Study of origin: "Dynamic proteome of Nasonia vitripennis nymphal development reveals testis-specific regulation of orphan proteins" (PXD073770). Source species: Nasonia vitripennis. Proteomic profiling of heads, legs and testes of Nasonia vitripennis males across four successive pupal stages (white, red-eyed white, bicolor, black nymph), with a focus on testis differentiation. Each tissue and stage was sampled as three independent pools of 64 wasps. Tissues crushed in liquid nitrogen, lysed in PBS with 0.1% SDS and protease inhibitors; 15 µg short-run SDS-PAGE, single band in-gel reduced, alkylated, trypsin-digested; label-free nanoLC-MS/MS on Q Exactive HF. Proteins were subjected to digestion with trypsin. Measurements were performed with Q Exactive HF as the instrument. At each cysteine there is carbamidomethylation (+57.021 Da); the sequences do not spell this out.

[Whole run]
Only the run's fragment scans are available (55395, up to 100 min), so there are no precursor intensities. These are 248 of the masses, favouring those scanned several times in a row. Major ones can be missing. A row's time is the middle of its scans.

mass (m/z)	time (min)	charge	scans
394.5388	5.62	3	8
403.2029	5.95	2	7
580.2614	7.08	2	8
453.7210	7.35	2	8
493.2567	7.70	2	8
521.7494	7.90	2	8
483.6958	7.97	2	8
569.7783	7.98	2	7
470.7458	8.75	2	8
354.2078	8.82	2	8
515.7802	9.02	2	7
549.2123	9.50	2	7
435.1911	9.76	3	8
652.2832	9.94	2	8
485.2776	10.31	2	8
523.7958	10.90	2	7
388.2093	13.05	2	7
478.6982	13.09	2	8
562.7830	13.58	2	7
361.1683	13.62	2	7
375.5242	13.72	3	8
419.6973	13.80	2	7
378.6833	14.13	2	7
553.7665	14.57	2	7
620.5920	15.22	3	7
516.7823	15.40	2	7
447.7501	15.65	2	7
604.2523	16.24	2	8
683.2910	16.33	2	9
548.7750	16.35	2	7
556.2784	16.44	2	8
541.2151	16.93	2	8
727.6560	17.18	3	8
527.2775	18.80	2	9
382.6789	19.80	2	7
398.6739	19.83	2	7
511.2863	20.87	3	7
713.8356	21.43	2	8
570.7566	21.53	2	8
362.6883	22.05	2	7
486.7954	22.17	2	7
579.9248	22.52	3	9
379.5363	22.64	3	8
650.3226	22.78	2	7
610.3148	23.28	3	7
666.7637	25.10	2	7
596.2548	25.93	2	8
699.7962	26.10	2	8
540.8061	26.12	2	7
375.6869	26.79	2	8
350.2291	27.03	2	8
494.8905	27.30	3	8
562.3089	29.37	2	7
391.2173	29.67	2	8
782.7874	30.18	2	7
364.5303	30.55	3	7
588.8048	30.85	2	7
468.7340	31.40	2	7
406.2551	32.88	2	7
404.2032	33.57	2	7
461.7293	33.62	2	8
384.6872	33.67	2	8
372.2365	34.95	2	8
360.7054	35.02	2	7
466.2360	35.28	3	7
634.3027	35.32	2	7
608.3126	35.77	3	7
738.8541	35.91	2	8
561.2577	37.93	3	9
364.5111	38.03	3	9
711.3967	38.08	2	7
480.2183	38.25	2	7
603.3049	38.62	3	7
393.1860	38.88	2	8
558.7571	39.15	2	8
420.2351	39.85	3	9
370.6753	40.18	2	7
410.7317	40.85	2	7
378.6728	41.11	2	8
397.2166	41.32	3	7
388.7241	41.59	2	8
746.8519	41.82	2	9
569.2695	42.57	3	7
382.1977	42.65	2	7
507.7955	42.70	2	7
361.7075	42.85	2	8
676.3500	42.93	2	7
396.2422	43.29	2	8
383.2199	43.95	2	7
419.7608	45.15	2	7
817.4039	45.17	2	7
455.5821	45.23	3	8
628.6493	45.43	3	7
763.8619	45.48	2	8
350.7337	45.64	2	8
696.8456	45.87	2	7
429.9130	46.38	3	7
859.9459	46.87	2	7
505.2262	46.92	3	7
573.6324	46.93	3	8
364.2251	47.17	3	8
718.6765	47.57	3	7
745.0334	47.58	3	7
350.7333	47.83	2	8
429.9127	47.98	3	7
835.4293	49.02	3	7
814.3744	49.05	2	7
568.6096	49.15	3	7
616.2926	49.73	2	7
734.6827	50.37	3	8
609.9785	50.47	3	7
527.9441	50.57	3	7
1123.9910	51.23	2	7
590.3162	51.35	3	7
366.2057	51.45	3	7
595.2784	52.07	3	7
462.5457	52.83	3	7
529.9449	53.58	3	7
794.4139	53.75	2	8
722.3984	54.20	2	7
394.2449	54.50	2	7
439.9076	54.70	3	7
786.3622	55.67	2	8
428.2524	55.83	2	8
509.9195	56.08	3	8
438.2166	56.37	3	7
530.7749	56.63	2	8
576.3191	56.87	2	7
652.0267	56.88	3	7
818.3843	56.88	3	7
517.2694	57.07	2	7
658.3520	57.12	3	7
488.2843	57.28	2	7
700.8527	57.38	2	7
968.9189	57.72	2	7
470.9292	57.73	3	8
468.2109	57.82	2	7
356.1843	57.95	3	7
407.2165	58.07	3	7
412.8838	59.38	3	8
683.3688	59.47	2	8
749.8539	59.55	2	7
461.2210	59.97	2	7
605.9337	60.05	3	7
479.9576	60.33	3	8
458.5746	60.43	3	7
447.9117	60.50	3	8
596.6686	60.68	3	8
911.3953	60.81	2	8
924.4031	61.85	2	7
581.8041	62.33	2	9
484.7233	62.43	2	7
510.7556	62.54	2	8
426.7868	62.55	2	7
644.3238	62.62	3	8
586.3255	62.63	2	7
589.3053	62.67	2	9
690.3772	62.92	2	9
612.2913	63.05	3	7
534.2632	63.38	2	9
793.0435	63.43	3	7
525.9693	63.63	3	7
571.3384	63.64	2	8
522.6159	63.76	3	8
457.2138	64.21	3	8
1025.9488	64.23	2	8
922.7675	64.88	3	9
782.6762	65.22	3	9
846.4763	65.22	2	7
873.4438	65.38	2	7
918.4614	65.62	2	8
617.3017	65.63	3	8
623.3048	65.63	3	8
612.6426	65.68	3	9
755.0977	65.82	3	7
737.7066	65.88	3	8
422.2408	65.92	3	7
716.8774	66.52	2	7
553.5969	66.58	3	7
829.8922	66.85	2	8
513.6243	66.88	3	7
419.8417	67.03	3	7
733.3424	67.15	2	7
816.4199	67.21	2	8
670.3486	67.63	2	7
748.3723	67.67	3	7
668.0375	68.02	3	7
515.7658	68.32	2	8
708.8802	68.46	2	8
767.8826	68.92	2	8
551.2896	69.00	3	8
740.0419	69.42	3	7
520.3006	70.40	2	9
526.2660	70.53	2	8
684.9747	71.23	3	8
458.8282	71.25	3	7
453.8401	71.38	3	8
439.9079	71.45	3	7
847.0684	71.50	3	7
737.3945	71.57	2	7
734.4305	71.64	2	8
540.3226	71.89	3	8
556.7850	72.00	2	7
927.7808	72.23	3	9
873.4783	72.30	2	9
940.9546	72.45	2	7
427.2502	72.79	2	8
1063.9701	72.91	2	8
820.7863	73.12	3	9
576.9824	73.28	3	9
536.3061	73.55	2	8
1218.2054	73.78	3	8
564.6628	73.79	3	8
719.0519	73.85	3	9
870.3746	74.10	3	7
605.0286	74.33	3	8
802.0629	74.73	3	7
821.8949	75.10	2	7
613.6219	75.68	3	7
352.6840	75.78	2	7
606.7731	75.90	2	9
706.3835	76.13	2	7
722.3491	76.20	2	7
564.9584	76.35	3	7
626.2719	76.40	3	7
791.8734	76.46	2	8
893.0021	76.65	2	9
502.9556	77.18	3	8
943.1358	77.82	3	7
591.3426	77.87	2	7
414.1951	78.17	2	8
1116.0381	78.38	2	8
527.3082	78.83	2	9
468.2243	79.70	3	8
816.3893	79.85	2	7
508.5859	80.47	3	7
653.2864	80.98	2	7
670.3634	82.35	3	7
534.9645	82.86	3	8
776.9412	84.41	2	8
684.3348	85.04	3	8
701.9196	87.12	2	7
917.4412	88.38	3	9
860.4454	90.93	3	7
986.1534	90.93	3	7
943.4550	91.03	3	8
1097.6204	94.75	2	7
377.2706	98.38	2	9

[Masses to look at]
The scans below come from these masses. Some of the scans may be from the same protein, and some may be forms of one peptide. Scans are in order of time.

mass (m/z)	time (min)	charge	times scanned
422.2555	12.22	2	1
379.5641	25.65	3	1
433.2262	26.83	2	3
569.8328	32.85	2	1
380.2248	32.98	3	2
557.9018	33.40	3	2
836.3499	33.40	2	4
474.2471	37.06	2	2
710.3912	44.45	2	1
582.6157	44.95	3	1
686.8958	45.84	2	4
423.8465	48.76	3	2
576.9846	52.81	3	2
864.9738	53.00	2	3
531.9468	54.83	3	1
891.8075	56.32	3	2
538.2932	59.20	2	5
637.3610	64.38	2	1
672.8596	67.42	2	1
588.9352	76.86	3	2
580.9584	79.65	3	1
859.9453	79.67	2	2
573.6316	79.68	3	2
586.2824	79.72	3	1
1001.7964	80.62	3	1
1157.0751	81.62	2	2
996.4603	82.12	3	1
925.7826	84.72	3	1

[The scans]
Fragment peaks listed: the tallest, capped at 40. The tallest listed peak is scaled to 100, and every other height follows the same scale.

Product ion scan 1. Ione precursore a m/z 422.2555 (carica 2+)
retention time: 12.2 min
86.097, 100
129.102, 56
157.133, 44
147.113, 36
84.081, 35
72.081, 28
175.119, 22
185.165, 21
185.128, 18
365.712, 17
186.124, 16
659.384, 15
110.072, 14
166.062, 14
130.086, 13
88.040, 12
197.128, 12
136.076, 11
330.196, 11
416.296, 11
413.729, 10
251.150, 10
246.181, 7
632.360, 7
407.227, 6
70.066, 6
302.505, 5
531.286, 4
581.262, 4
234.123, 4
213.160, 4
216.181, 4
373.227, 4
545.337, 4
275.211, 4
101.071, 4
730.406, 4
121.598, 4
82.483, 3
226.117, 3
Proposed peptide: LANELRK
Confidence: 70%
Other candidates: ALNELRK (10%); IANELRK (5%)
What each peak is under the best match: K-NH3 immonium (84.081), L/I immonium (86.097), y1-H2O (129.102), y1-NH3 (130.086), y1 (147.113), a2 (157.133), b2 (185.128), y5++ (330.196), y6++ (365.712), y3 (416.296), y4 (545.337), y5 (659.384)

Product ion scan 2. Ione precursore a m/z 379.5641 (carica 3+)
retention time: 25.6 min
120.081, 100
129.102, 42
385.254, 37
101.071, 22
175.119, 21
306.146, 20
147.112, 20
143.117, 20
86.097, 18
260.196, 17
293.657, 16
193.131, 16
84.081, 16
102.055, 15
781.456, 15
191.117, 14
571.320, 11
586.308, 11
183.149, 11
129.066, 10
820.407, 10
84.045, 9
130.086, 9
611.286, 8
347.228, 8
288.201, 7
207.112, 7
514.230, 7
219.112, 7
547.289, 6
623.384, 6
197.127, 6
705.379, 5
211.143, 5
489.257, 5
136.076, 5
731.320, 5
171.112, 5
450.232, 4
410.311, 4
Proposed peptide: GAVKPIGEPIR
Confidence: 99%
Other candidates: none in contention
What each peak is: E-H2O immonium (84.045), K-NH3 immonium (84.081), L/I immonium (86.097), a2 (101.071), E immonium (102.055), b2 (129.066), y1 (175.119), y3++ (193.131), y2 (288.201), y3 (385.254), y5 (571.320), b7 (623.384), y7 (781.456)

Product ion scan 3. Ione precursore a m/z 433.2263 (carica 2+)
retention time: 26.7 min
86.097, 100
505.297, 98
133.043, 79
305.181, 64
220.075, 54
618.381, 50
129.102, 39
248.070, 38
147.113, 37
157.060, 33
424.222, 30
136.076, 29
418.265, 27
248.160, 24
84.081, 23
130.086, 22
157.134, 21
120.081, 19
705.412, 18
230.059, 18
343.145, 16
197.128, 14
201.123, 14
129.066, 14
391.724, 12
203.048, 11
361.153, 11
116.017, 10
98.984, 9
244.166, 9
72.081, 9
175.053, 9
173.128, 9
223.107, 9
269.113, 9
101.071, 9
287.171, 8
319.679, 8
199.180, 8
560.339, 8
Proposed peptide: CSISIGTK
Confidence: 99%
Other candidates: none in contention
What each peak is: K-NH3 immonium (84.081), L/I immonium (86.097), y1-H2O (129.102), y1-NH3 (130.086), a1 (133.043), y1 (147.113), y4-NH3++ (201.123), a2 (220.075), b2-H2O (230.059), b2 (248.070), y2 (248.160), y3-H2O (287.171), y3 (305.181), b3-H2O (343.145), b3 (361.153), y4 (418.265), parent-H2O++ (424.222), y5 (505.297), y6 (618.381), y7 (705.412)

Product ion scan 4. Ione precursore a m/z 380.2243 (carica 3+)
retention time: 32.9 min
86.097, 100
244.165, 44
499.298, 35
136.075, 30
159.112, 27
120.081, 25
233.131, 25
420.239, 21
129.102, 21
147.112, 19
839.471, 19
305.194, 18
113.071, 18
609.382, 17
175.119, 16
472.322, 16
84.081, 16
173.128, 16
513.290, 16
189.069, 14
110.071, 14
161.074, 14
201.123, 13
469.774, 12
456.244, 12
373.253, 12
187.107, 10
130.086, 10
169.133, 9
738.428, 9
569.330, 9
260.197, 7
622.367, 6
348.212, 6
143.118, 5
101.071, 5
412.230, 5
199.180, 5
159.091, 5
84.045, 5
Proposed peptide: LSVTEHVVVR
Confidence: 99%
Other candidates: none in contention
What each peak is: E-H2O immonium (84.045), L/I immonium (86.097), H immonium (110.071), int(SV-CO) (159.112), a2 (173.128), y1 (175.119), int(SV) (187.107), b2 (201.123), y5++ (305.194), y3 (373.253), y7++ (420.239), y8++ (469.774), y4 (472.322), y9++ (513.290), y5 (609.382), y6 (738.428), y7 (839.471)

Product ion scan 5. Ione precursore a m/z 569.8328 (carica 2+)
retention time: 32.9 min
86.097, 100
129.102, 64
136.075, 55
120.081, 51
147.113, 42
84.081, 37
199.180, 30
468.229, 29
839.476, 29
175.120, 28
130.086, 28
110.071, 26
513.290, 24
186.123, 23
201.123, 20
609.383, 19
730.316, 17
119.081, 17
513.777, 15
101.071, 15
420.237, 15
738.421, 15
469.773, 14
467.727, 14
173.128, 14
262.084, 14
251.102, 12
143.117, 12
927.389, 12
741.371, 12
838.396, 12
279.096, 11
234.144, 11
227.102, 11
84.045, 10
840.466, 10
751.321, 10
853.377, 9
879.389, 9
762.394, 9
The same neutral mass as scan 4, at another charge and at about the same time. The peaks in common include scan 4's b2, y1, y5, y6, y7, y7++, y8++ and y9++.
Proposed peptide: LSVTEHVVVR
Confidence: 99%
Other candidates: none in contention
What each peak is: E-H2O immonium (84.045), L/I immonium (86.097), H immonium (110.071), a2 (173.128), y1 (175.120), b2 (201.123), y7++ (420.237), y8++ (469.773), y9++ (513.290), y5 (609.383), y6 (738.421), y7 (839.476)

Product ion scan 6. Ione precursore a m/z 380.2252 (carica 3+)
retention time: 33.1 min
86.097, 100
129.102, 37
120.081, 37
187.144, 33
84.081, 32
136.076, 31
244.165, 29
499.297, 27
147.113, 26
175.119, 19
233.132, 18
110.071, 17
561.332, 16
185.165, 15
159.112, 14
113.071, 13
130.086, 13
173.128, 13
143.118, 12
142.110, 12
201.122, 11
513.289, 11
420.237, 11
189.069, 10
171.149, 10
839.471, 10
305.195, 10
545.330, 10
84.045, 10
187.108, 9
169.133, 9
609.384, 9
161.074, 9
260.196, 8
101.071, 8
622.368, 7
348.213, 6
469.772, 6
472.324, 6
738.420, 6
Same precursor as scan 4 and at about the same time. Shared peaks include that scan's y4, y5, y5++, y6, y7, y7++, y8++ and y9++.
Proposed peptide: LSVTEHVVVR
Confidence: 99%
Other candidates: none in contention
What each peak is: E-H2O immonium (84.045), L/I immonium (86.097), H immonium (110.071), a2 (173.128), y1 (175.119), b2 (201.122), y5++ (305.195), y7++ (420.237), y8++ (469.772), y4 (472.324), y9++ (513.289), y5 (609.384), y6 (738.420), y7 (839.471)

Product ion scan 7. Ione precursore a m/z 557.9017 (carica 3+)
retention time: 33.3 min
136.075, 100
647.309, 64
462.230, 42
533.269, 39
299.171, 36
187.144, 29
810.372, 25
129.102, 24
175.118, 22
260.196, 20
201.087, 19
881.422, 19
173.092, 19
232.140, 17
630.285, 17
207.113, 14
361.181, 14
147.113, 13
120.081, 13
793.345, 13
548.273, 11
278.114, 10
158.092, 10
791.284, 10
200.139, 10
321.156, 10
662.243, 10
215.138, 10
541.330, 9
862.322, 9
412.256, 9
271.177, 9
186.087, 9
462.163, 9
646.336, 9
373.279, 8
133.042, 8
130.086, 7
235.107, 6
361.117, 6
Proposed peptide: AECTAEEAYNATEGR
Confidence: 99%
Other candidates: none in contention
What each peak is: C(cam) immonium (133.042), Y immonium (136.075), y1-NH3 (158.092), a2 (173.092), y1 (175.118), int(NA) (186.087), b2 (201.087), int(AY-CO) (207.113), y2 (232.140), int(AY) (235.107), int(YN) (278.114), b3 (361.117), y3 (361.181), b4 (462.163), y4 (462.230), y5 (533.269), y6-NH3 (630.285), y6 (647.309), b6 (662.243), b7 (791.284), y7-NH3 (793.345), y7 (810.372), b8 (862.322)

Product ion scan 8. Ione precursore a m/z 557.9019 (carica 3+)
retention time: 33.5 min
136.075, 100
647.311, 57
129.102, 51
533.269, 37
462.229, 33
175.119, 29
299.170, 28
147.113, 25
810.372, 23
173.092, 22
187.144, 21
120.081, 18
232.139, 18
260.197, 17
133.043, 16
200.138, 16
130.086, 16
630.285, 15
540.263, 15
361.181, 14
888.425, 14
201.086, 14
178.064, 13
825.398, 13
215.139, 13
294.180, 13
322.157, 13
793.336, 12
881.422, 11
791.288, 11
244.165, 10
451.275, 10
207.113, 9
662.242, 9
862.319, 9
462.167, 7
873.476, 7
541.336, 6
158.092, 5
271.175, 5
The same precursor as scan 7 and at about the same time. The peaks in common include that scan's b8, y1, y2, y3, y4, y5, y6 and y7.
Proposed peptide: AECTAEEAYNATEGR
Confidence: 99%
Other candidates: none in contention
What each peak is: C(cam) immonium (133.043), Y immonium (136.075), y1-NH3 (158.092), a2 (173.092), y1 (175.119), b2 (201.086), y2 (232.139), y3 (361.181), b4 (462.167), y4 (462.229), y5 (533.269), y6-NH3 (630.285), y6 (647.311), b6 (662.242), b7 (791.288), y7-NH3 (793.336), y7 (810.372), b8 (862.319), y8 (881.422)

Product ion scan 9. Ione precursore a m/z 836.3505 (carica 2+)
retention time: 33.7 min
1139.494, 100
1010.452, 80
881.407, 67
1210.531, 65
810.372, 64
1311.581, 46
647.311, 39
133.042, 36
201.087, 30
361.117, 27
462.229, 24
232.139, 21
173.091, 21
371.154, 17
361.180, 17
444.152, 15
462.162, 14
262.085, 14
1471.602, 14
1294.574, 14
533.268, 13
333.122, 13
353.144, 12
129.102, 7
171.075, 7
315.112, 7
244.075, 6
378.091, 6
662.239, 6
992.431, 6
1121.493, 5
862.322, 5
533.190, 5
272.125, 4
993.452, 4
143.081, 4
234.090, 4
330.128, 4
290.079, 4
Same neutral mass as scan 8, in a different charge state and at about the same time. Recurring here: that scan's b8, y2, y3, y4, y5, y6, y7 and y8.
Proposed peptide: AECTAEEAYNATEGR
Confidence: 99%
Other candidates: none in contention
What each peak is: C(cam) immonium (133.042), a2 (173.091), b2 (201.087), y2 (232.139), int(CT-CO) (234.090), int(CT-H2O) (244.075), int(CT) (262.085), int(EC) (290.079), int(AEE) (330.128), a3 (333.122), b3 (361.117), y3 (361.180), b4-H2O (444.152), b4 (462.162), y4 (462.229), y5 (533.268), y6 (647.311), b6 (662.239), y7 (810.372), b8 (862.322), y8 (881.407), y9-H2O (992.431), y9 (1010.452), y10-H2O (1121.493), y10 (1139.494), y11 (1210.531), y12 (1311.581), y13 (1471.602)

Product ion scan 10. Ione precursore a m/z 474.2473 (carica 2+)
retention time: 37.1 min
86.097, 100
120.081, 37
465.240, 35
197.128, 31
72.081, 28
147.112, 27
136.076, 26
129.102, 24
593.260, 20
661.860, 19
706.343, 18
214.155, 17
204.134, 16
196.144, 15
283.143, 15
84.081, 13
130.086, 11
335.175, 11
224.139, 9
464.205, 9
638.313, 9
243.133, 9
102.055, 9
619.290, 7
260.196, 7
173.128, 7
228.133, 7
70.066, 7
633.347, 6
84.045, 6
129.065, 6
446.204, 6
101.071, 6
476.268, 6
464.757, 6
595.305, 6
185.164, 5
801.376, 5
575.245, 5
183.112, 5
Proposed peptide: QILEEMGK
Confidence: 99%
Other candidates: none in contention
What each peak is: E-H2O immonium (84.045), K-NH3 immonium (84.081), L/I immonium (86.097), a1 (101.071), E immonium (102.055), y1-H2O (129.102), y1-NH3 (130.086), y1 (147.112), y2 (204.134), a2 (214.155), b2-H2O (224.139), int(LE) (243.133), y3 (335.175), y4-H2O (446.204), parent-H2O++ (465.240), y5-H2O (575.245), y5 (593.260), b5-H2O (595.305), y6 (706.343), b7 (801.376)

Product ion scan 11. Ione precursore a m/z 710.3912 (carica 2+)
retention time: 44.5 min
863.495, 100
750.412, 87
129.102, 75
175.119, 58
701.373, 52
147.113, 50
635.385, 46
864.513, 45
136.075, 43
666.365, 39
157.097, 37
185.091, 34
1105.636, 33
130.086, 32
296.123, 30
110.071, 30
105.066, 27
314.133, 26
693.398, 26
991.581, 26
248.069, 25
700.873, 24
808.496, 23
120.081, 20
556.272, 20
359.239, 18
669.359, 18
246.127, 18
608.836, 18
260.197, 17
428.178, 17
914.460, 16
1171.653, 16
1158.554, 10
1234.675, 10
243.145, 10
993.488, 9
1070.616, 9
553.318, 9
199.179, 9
Proposed peptide: SPENKIDYIAIR as its M+1 isotope
Confidence: 99%
Other candidates: none in contention
What each peak is: Y immonium (136.075), a2 (157.097), y1 (175.119), b2 (185.091), int(NK) (243.145), b3-H2O (296.123), b3 (314.133), y3 (359.239), b4 (428.178), y9++ (553.318), b5 (556.272), y10-H2O++ (608.836), y5 (635.385), y11++ (666.365), b6 (669.359), parent-H2O++ (700.873), parent-NH3++ (701.373), y6 (750.412), y7 (863.495), y8 (991.581), y9 (1105.636), y10 (1234.675)

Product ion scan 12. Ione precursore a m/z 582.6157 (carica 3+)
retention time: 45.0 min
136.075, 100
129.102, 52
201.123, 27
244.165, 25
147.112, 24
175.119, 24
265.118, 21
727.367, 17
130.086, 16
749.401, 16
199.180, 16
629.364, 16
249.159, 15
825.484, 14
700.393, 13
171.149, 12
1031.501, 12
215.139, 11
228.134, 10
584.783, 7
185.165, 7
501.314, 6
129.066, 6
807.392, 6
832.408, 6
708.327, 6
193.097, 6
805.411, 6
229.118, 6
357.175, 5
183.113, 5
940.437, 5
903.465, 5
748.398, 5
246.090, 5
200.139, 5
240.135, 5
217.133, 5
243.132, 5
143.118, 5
Proposed peptide: YEATLHENEELLER
Confidence: 90%
Other candidates: none in contention
What each peak is: Y immonium (136.075), y1 (175.119), a2 (265.118), y9++ (584.783), y12++ (727.367), y8 (1031.501)

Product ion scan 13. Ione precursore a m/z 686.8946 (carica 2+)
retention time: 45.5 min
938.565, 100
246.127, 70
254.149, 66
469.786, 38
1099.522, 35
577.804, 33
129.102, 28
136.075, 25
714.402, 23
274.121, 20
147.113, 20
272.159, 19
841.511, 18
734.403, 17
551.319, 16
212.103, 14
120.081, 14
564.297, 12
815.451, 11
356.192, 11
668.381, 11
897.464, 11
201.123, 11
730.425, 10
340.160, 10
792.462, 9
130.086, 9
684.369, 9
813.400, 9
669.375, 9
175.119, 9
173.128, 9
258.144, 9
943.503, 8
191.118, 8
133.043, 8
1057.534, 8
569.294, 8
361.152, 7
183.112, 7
Proposed peptide: GTLYPPLKDIQK
Confidence: 90%
Other candidates: none in contention
What each peak is: y1-H2O (129.102), y1-NH3 (130.086), Y immonium (136.075), y1 (147.113), b3-H2O (254.149), y2-NH3 (258.144), b3 (272.159), y8++ (469.786), y9++ (551.319), y7 (841.511), y8 (938.565)
Probably mixed in: CLSDYGLSSATAK [z=2] - b2 (274.121), b3 (361.152), y6 (564.297), y8 (734.403), y9 (897.464), y11 (1099.522)

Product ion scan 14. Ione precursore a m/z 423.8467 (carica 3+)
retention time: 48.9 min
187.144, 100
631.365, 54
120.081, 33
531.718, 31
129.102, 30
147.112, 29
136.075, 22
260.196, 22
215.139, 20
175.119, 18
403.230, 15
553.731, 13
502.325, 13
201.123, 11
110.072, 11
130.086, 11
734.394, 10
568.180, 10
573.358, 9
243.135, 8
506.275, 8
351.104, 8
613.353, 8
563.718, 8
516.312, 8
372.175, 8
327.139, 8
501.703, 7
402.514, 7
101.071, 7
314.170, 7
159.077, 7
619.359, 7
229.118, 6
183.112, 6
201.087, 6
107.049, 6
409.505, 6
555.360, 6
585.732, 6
Proposed peptide: no reliable match

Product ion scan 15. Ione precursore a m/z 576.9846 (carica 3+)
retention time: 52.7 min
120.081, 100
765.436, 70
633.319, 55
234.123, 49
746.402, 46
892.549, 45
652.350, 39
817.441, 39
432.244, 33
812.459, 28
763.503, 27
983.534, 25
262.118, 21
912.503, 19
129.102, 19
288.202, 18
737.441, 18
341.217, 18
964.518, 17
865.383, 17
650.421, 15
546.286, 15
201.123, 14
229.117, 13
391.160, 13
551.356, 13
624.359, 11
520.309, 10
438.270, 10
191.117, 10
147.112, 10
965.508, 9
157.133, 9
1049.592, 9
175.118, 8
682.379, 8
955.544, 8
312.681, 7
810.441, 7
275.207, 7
Proposed peptide: NNARPVIFALSNPTSK
Confidence: 99%
Other candidates: none in contention
What each peak is: F immonium (120.081), y1-H2O (129.102), y1 (147.112), int(LS) (201.123), y4 (432.244), y5 (546.286), a6 (624.359), y6 (633.319), b6 (652.350), a7 (737.441), y7 (746.402), b7 (765.436), y8 (817.441), b8 (912.503), a9 (955.544), b9 (983.534)
Probably mixed in: NFELVLYKK [z=2] - b2 (262.118), y2 (275.207), b3 (391.160), y3 (438.270), y4 (551.356), y5 (650.421), y6 (763.503), y7 (892.549)

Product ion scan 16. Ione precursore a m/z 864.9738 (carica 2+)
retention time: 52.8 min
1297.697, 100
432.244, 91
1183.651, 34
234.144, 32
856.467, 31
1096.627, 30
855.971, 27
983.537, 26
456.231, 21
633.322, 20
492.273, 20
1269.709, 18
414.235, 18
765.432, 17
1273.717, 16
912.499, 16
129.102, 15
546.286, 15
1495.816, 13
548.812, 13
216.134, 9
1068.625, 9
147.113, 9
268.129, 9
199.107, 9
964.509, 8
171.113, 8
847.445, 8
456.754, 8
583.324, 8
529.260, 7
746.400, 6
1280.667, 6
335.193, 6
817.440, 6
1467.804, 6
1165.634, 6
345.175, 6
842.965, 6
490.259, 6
Same neutral mass as scan 15, at another charge and at about the same time. Recurring here: scan 15's b8, b9, y1, y4, y5, y6, y7 and y8.
Proposed peptide: NNARPVIFALSNPTSK
Confidence: 99%
Other candidates: none in contention
What each peak is: y1-H2O (129.102), y1 (147.113), int(PT-CO) (171.113), int(PT) (199.107), y2-H2O (216.134), y2 (234.144), y3 (335.193), y4-H2O (414.235), y4 (432.244), b4 (456.231), b8++ (456.754), b9++ (492.273), y5-NH3 (529.260), y5 (546.286), b10++ (548.812), b11-H2O++ (583.324), y6 (633.322), y7 (746.400), b7 (765.432), y8 (817.440), parent-H2O++ (855.971), parent-NH3++ (856.467), b8 (912.499), y9 (964.509), b9 (983.537), a10 (1068.625), b10 (1096.627), b11-H2O (1165.634), b11 (1183.651), a12 (1269.709), y12 (1273.717), b12-NH3 (1280.667), b12 (1297.697), a14 (1467.804), b14 (1495.816)

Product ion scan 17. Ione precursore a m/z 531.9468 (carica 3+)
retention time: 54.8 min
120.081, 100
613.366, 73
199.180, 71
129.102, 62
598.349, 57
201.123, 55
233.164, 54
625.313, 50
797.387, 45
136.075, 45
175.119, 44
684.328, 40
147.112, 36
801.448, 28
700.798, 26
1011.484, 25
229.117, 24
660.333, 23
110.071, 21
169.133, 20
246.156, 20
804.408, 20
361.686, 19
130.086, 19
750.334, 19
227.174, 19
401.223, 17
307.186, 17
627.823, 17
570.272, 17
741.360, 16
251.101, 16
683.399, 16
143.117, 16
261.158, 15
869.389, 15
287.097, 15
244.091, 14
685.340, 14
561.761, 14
Proposed peptide: LLDLQDVHEENLR
Confidence: 99%
Other candidates: none in contention
What each peak is: H immonium (110.071), y1 (175.119), a2 (199.180), b2 (227.174), y9-NH3++ (561.761), y9++ (570.272), y5 (660.333), y11++ (684.328), y6 (797.387), y8 (1011.484)

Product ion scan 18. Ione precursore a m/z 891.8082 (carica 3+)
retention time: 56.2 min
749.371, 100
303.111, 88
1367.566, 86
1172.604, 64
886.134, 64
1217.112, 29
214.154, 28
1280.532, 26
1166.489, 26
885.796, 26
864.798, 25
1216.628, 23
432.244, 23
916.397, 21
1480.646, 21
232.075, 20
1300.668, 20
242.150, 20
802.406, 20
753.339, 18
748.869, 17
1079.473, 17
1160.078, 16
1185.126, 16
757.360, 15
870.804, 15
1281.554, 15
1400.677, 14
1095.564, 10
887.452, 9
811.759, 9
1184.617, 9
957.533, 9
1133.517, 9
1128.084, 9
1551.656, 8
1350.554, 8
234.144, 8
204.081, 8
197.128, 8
Relative to scan 16, this peptide measures about 944.47 Da heavier. Shared peaks include scan 16's y2 and y4. Shifted by that mass: scan 16's b4 to 1400.677 (b12 here).
Proposed peptide: QILEEM[+15.9949]GKNNARPVIFALSNPTSK
Confidence: 90%
Other candidates: none in contention
What each peak is: a2 (214.154), y2 (234.144), b2 (242.150), y4 (432.244), b13++ (749.371), parent-H2O+++ (885.796), parent-NH3+++ (886.134), y18++ (957.533), y20++ (1095.564), y21-CH4SO++ (1128.084), y21++ (1160.078), y22++ (1216.628), b12 (1400.677)

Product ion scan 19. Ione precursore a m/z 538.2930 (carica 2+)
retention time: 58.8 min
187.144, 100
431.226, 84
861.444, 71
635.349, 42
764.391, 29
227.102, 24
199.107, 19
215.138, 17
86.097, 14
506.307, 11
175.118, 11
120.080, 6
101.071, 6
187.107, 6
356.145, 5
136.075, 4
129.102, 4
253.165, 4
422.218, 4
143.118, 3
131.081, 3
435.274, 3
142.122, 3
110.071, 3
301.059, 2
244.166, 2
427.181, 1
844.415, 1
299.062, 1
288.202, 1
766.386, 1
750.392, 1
Proposed peptide: TIPEEAFLR
Confidence: 99%
Other candidates: none in contention
What each peak is: L/I immonium (86.097), F immonium (120.080), y1 (175.118), a2 (187.144), int(PE-CO) (199.107), b2 (215.138), int(PE) (227.102), y2 (288.202), int(PEE) (356.145), y7-H2O++ (422.218), int(PEEA) (427.181), y7++ (431.226), y3 (435.274), y4 (506.307), y5 (635.349), y6 (764.391), y7-NH3 (844.415), y7 (861.444)

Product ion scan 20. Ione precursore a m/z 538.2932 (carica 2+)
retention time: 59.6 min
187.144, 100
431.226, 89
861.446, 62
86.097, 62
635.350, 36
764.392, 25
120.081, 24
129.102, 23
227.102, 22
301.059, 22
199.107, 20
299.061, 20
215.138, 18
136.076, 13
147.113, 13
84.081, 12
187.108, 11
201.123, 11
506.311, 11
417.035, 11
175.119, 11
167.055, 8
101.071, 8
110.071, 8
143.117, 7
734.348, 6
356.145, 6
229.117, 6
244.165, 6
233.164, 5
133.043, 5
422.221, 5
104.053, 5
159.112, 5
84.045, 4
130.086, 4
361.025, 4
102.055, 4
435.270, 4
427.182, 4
Same precursor as scan 19. Recurring here: scan 19's b2, y1, y3, y4, y5, y6, y7 and y7++.
Proposed peptide: TIPEEAFLR
Confidence: 99%
Other candidates: none in contention
What each peak is: E-H2O immonium (84.045), L/I immonium (86.097), E immonium (102.055), F immonium (120.081), y1 (175.119), a2 (187.144), int(PE-CO) (199.107), b2 (215.138), int(PE) (227.102), int(PEE) (356.145), y7-H2O++ (422.221), int(PEEA) (427.182), y7++ (431.226), y3 (435.270), y4 (506.311), y5 (635.350), y6 (764.392), y7 (861.446)

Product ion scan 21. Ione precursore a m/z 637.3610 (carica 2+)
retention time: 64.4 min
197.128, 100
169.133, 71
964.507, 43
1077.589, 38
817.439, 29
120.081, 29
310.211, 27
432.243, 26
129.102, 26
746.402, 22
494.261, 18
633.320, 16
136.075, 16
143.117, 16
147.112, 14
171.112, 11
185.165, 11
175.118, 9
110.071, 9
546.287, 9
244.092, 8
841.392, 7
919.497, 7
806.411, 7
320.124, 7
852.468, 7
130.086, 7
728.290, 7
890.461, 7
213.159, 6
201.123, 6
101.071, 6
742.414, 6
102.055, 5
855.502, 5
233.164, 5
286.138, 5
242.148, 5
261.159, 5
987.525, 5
Compared with scan 15, the neutral mass is about 455.22 Da lighter. The peaks in common include scan 15's y1, y4, y5, y6, y7 and y8. Moved by the same mass: scan 15's b6 to 197.128 (b2 here), b7 to 310.211 (b3 here).
Proposed peptide: PVIFALSNPTSK
Confidence: 99%
Other candidates: none in contention
What each peak is: F immonium (120.081), y1-H2O (129.102), y1-NH3 (130.086), y1 (147.112), a2 (169.133), int(VI-CO) (185.165), b2 (197.128), int(LS) (201.123), int(VI) (213.159), int(IF-CO) (233.164), int(IF) (261.159), int(PTS) (286.138), b3 (310.211), y4 (432.243), y5 (546.287), y6 (633.320), y7 (746.402), y8 (817.439), y9 (964.507), y10 (1077.589)

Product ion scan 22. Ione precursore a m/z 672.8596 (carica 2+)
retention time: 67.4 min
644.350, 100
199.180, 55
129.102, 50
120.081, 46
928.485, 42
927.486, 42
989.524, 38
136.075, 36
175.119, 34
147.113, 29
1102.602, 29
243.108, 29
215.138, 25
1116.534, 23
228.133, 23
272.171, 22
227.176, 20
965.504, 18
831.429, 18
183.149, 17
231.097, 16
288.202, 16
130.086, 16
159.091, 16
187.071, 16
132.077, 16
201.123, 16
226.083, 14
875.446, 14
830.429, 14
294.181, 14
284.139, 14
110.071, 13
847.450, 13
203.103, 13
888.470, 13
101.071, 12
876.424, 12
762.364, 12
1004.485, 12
Proposed peptide: NQLTQELETLR
Confidence: 99%
Other candidates: none in contention
What each peak is: Q immonium (101.071), y1 (175.119), b2-NH3 (226.083), b2 (243.108), y2 (288.202), y7 (888.470), y8 (989.524), y9 (1102.602)

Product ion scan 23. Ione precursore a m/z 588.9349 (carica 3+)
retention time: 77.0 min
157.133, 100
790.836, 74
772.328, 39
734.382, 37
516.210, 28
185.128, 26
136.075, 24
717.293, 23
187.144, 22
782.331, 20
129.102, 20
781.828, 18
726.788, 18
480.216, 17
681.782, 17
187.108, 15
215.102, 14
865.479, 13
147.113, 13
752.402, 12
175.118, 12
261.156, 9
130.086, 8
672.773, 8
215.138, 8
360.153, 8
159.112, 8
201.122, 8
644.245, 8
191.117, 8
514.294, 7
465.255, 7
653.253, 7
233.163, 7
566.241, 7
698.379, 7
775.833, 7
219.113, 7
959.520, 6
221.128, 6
Proposed peptide: AIFASGSPFDPVNYGGK, carrying a calcium ion in place of two protons (+37.947 Da) at an undetermined site
Confidence: 40%
Other candidates: none in contention
What each peak is: y1-H2O (129.102), y1-NH3 (130.086), Y immonium (136.075), y1 (147.113), a2 (157.133), b2 (185.128), y2-NH3 (187.108), int(FA-CO) (191.117), int(FA) (219.113), y3 (261.156), y10++ (566.241), y13-H2O++ (672.773), y13++ (681.782), y7 (734.382), y15-H2O++ (781.828), y15-H2O++ isotope (782.331), y15++ (790.836)

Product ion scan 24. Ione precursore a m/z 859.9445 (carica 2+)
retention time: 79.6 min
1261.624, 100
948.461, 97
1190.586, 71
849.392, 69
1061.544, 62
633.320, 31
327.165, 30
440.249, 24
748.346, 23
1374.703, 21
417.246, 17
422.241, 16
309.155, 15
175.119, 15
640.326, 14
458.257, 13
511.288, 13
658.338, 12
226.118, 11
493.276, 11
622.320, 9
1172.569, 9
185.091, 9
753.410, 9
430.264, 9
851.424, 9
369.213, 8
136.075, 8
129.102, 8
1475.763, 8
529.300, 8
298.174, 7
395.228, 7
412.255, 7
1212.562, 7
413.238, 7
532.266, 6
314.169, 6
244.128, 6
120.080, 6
Proposed peptide: AATTLAEIVTDTDLER
Confidence: 99%
Other candidates: none in contention
What each peak is: y1 (175.119), b3-H2O (226.118), b3 (244.128), int(LAE) (314.169), b4-H2O (327.165), int(AEIV) (413.238), y3 (417.246), a5 (430.264), b5-H2O (440.249), b5 (458.257), b6-H2O (511.288), b6 (529.300), y4 (532.266), y5 (633.320), b7-H2O (640.326), b7 (658.338), y6 (748.346), b8-H2O (753.410), y7 (849.392), parent-NH3++ (851.424), y8 (948.461), y9 (1061.544), y10-H2O (1172.569), y10 (1190.586), y11 (1261.624), y12 (1374.703), y13 (1475.763)

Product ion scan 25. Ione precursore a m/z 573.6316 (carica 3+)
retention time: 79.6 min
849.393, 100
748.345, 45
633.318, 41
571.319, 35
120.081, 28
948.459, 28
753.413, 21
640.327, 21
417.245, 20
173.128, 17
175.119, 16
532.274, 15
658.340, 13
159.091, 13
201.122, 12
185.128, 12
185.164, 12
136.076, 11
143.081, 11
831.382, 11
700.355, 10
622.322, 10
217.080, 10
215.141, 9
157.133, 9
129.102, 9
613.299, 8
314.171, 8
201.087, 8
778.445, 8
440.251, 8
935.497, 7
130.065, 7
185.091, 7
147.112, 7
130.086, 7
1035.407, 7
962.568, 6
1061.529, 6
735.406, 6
The same neutral mass as scan 24, at another charge and at about the same time. Recurring here: that scan's b7, y1, y3, y4, y5, y6, y7 and y8.
Proposed peptide: AATTLAEIVTDTDLER
Confidence: 99%
Other candidates: none in contention
What each peak is: b2 (143.081), int(LA-CO) (157.133), int(VT-CO) (173.128), y1 (175.119), int(LA) (185.128), int(AE) (201.087), int(VT) (201.122), int(TD) (217.080), int(LAE) (314.171), y3 (417.245), b5-H2O (440.251), y4 (532.274), y5 (633.318), b7-H2O (640.327), b7 (658.340), y6 (748.345), b8-H2O (753.413), y7-H2O (831.382), y7 (849.393), y8 (948.459)

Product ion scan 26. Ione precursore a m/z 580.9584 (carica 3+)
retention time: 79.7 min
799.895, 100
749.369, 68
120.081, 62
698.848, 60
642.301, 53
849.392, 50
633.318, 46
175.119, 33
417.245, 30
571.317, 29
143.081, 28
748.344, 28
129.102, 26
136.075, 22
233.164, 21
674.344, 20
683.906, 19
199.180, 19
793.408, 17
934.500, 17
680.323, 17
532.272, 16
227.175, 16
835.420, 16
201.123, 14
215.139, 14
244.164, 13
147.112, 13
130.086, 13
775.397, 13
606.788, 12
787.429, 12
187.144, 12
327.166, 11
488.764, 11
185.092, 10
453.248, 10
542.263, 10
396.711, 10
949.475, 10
Relative to scan 24, the neutral mass is about 21.98 Da heavier. The peaks in common include scan 24's y1, y3, y4, y5, y6 and y7. Moved by the same mass: that scan's b7 to 680.323.
Proposed peptide: AATTLAEIVTDTDLER with a sodium ion in place of a proton (+21.982 Da) (unlocalised)
Confidence: 90%
Other candidates: none in contention
What each peak is: b2 (143.081), y1 (175.119), int(TL-CO) (187.144), int(VT) (201.123), int(TL) (215.139), b4-H2O (327.166), y3 (417.245), y4 (532.272), y10++ (606.788), y5 (633.318), y11++ (642.301), b7 (680.323), y12++ (698.848), y6 (748.344), y13++ (749.369), b8-H2O (775.397), b8 (793.408), y14++ (799.895), y15++ (835.420), y7 (849.392)

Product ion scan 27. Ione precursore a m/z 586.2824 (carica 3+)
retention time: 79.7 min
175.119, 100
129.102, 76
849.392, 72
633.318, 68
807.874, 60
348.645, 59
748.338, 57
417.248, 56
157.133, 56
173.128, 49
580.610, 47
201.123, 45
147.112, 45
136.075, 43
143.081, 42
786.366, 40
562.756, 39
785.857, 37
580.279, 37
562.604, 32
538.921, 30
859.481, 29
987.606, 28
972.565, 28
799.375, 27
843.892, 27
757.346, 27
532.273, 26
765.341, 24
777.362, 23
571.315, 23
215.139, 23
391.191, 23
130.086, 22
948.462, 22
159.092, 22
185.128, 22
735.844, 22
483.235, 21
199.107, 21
Against scan 24, this peptide measures about 37.95 Da heavier. Recurring here: that scan's y1, y3, y4, y5, y6, y7 and y8.
Proposed peptide: AATTLAEIVTDTDLER and a calcium ion in place of two protons (+37.947 Da), position not fixed by the fragments
Confidence: 90%
Other candidates: none in contention
What each peak is: b2 (143.081), int(LA-CO) (157.133), int(VT-CO) (173.128), y1 (175.119), int(LA) (185.128), int(VT) (201.123), int(TL) (215.139), y3 (417.248), y4 (532.273), y14+++ (538.921), parent-H2O+++ (580.279), parent-NH3+++ (580.610), y5 (633.318), y6 (748.338), y13++ (757.346), y14-NH3++ (799.375), y14++ (807.874), y7 (849.392), y8 (948.462)

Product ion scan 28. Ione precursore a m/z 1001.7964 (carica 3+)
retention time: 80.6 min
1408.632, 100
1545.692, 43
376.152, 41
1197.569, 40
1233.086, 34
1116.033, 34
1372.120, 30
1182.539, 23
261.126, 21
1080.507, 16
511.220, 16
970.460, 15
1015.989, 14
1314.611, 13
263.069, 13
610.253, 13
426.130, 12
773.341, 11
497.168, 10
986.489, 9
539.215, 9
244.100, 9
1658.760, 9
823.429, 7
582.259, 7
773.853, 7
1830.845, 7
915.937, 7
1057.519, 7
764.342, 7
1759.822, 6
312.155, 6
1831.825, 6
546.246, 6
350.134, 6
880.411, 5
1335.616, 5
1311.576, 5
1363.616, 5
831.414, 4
Proposed peptide: LM[+15.9949]DYAYAESLATIHPEPDNYEEFIR
Confidence: 99%
Other candidates: none in contention
What each peak is: b2 (261.126), int(M[+15.9949]D) (263.069), b3-CH4SO (312.155), int(DYA) (350.134), b3 (376.152), int(M[+15.9949]DY) (426.130), int(M[+15.9949]DYA) (497.168), a4 (511.220), b4 (539.215), a5 (582.259), b5 (610.253), y12-H2O++ (764.342), y12++ (773.341), y14++ (880.411), y15++ (915.937), y7 (970.460), y17++ (1015.989), y18++ (1080.507), y19++ (1116.033), y9 (1182.539), y20++ (1197.569), y21++ (1233.086), y10 (1311.576), y22++ (1314.611), y23-NH3++ (1363.616), y23++ (1372.120), y11 (1408.632), y12 (1545.692), y13 (1658.760), y14 (1759.822), y15 (1830.845)

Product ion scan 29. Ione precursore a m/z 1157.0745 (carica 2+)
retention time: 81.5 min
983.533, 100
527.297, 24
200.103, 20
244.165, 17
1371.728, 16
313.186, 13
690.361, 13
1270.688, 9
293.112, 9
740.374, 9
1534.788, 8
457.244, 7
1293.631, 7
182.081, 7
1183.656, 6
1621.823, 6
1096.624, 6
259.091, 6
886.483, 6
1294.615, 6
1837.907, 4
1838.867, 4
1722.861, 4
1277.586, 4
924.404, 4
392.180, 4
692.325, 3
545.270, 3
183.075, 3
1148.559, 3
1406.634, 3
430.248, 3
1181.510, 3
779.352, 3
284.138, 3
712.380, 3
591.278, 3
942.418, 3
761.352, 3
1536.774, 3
Proposed peptide: AQLYDTSYTSSIPPVYPWPK
Confidence: 99%
Other candidates: none in contention
What each peak is: b2-NH3 (183.075), b2 (200.103), y2 (244.165), int(PW) (284.138), b3 (313.186), int(LYD) (392.180), y3 (430.248), int(PPVY) (457.244), y4 (527.297), b5 (591.278), y5 (690.361), b6 (692.325), int(PPVYPW) (740.374), b7-H2O (761.352), b7 (779.352), y7 (886.483), b8-H2O (924.404), b8 (942.418), y8 (983.533), y9 (1096.624), parent-NH3++ (1148.559), y10 (1183.656), y11 (1270.688), y12 (1371.728), y13 (1534.788), y14 (1621.823), y15 (1722.861), y16 (1837.907)

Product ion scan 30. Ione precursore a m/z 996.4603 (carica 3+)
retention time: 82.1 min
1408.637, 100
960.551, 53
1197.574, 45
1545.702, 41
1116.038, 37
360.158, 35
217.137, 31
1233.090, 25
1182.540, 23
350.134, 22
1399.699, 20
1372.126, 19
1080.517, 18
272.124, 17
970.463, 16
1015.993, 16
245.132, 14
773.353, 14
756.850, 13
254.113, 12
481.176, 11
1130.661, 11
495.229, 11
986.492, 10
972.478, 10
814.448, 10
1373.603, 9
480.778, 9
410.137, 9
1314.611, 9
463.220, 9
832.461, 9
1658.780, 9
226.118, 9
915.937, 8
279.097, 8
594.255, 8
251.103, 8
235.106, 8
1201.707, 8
Compared with scan 28, the neutral mass is about 16.01 Da lighter. Recurring here: that scan's y15++, y17++, y18++, y19++, y20++, y21++, y22++ and y23++. Moved by the same mass: that scan's b5 to 594.255.
Proposed peptide: LMDYAYAESLATIHPEPDNYEEFIR
Confidence: 99%
Other candidates: none in contention
What each peak is: a2 (217.137), int(YA) (235.106), b2 (245.132), int(DY-CO) (251.103), int(DY) (279.097), int(DYA) (350.134), b3 (360.158), int(MDY) (410.137), int(MDYA) (481.176), b5 (594.255), y12++ (773.353), y15++ (915.937), y7 (970.463), y16++ (972.478), y17++ (1015.993), y18++ (1080.517), y19++ (1116.038), y9 (1182.540), y20++ (1197.574), y21++ (1233.090), y22++ (1314.611), y23++ (1372.126), y11 (1408.637), y12 (1545.702), y13 (1658.780)

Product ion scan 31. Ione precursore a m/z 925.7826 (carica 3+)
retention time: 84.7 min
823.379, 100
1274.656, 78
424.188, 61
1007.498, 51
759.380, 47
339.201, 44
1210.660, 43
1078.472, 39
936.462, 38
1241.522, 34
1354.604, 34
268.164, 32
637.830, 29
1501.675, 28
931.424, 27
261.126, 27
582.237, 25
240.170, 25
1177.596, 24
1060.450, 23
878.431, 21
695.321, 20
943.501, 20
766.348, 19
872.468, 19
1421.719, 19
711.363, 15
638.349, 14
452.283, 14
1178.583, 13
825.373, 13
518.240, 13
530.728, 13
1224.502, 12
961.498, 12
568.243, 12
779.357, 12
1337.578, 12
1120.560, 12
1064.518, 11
Proposed peptide: M[+15.9949]LYPGQGNNSYIFPGIALGAICAGM[+15.9949]K
Confidence: 99%
Other candidates: none in contention
What each peak is: b2 (261.126), int(PGI) (268.164), int(PGIA) (339.201), b3 (424.188), int(PGIAL) (452.283), y5-CH4SO (518.240), int(PGQGNN) (568.243), y5 (582.237), y13++ (637.830), y6 (695.321), y14++ (711.363), y8-CH4SO (759.380), y8 (823.379), y9-CH4SO (872.468), y9 (936.462), y10-CH4SO (943.501), y10 (1007.498), b10-H2O (1060.450), y12 (1177.596), y13-CH4SO (1210.660), b11-NH3 (1224.502), b11 (1241.522), y13 (1274.656), b12-NH3 (1337.578), b12 (1354.604), y14 (1421.719), b13 (1501.675)

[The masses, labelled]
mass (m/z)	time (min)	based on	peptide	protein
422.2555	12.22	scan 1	LANELRK (uncertain)	RING-type E3 ubiquitin transferase (A0A7M7G0V8), if the peptide is right
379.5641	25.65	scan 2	GAVKPIGEPIR	RING-type E3 ubiquitin transferase (A0A7M7G0V8)
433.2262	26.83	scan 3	CSISIGTK	Malic enzyme (A0A7M7LK23)
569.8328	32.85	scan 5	LSVTEHVVVR	RING-type E3 ubiquitin transferase (A0A7M7G0V8)
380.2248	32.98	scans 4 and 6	LSVTEHVVVR	RING-type E3 ubiquitin transferase (A0A7M7G0V8)
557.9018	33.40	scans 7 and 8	AECTAEEAYNATEGR	Malic enzyme (A0A7M7LK23)
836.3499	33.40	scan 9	AECTAEEAYNATEGR	Malic enzyme (A0A7M7LK23)
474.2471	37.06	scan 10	QILEEMGK	Malic enzyme (A0A7M7LK23)
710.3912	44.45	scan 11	SPENKIDYIAIR as its M+1 isotope	RING-type E3 ubiquitin transferase (A0A7M7G0V8)
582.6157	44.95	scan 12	YEATLHENEELLER	Uncharacterized protein (A0A7M7IX55)
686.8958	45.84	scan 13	GTLYPPLKDIQK	Malic enzyme (A0A7M7LK23)
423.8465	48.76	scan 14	unknown	-
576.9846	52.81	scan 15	NNARPVIFALSNPTSK	Malic enzyme (A0A7M7LK23)
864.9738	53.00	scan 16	NNARPVIFALSNPTSK	Malic enzyme (A0A7M7LK23)
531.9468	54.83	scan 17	LLDLQDVHEENLR	Uncharacterized protein (A0A7M7IX55)
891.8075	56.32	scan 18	QILEEM[+15.9949]GKNNARPVIFALSNPTSK	Malic enzyme (A0A7M7LK23)
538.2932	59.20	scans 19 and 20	TIPEEAFLR	Malic enzyme (A0A7M7LK23)
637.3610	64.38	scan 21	PVIFALSNPTSK	Malic enzyme (A0A7M7LK23)
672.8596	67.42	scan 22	NQLTQELETLR	Uncharacterized protein (A0A7M7IX55)
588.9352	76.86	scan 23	AIFASGSPFDPVNYGGK and a calcium ion in place of two protons (+37.947 Da), position not fixed by the fragments (only a guess)	Malic enzyme (A0A7M7LK23), if the peptide is right
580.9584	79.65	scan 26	AATTLAEIVTDTDLER and a sodium ion in place of a proton (+21.982 Da), position not fixed by the fragments	Malic enzyme (A0A7M7LK23)
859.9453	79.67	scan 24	AATTLAEIVTDTDLER	Malic enzyme (A0A7M7LK23)
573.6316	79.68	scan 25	AATTLAEIVTDTDLER	Malic enzyme (A0A7M7LK23)
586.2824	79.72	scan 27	AATTLAEIVTDTDLER with a calcium ion in place of two protons (+37.947 Da); the site is not settled	Malic enzyme (A0A7M7LK23)
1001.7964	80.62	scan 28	LM[+15.9949]DYAYAESLATIHPEPDNYEEFIR	Malic enzyme (A0A7M7LK23)
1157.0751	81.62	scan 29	AQLYDTSYTSSIPPVYPWPK	Malic enzyme (A0A7M7LK23)
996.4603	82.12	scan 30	LMDYAYAESLATIHPEPDNYEEFIR	Malic enzyme (A0A7M7LK23)
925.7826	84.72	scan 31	M[+15.9949]LYPGQGNNSYIFPGIALGAICAGM[+15.9949]K	Malic enzyme (A0A7M7LK23)

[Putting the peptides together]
- Scans 2, 4, 5, 6 and 11: 3 peptides of RING-type E3 ubiquitin transferase (100114179, A0A7M7G0V8). These scans cover residues 53-75 and 89-98 of its 342 residues. Scan 1 may belong here too.
- Scans 3, 7, 8, 9, 10, 13, 15, 16, 18, 19, 20, 21, 24, 25, 26, 27, 28, 29, 30 and 31: 12 peptides of Malic enzyme (A0A7M7LK23). These scans cover residues 481-519 and 537-652 of its 653 residues. Scan 23 may belong here too.
- Scans 12, 17 and 22: 3 peptides of Uncharacterized protein (A0A7M7IX55). These scans cover residues 1306-1318, 1686-1699 and 2068-2078 of its 3258 residues.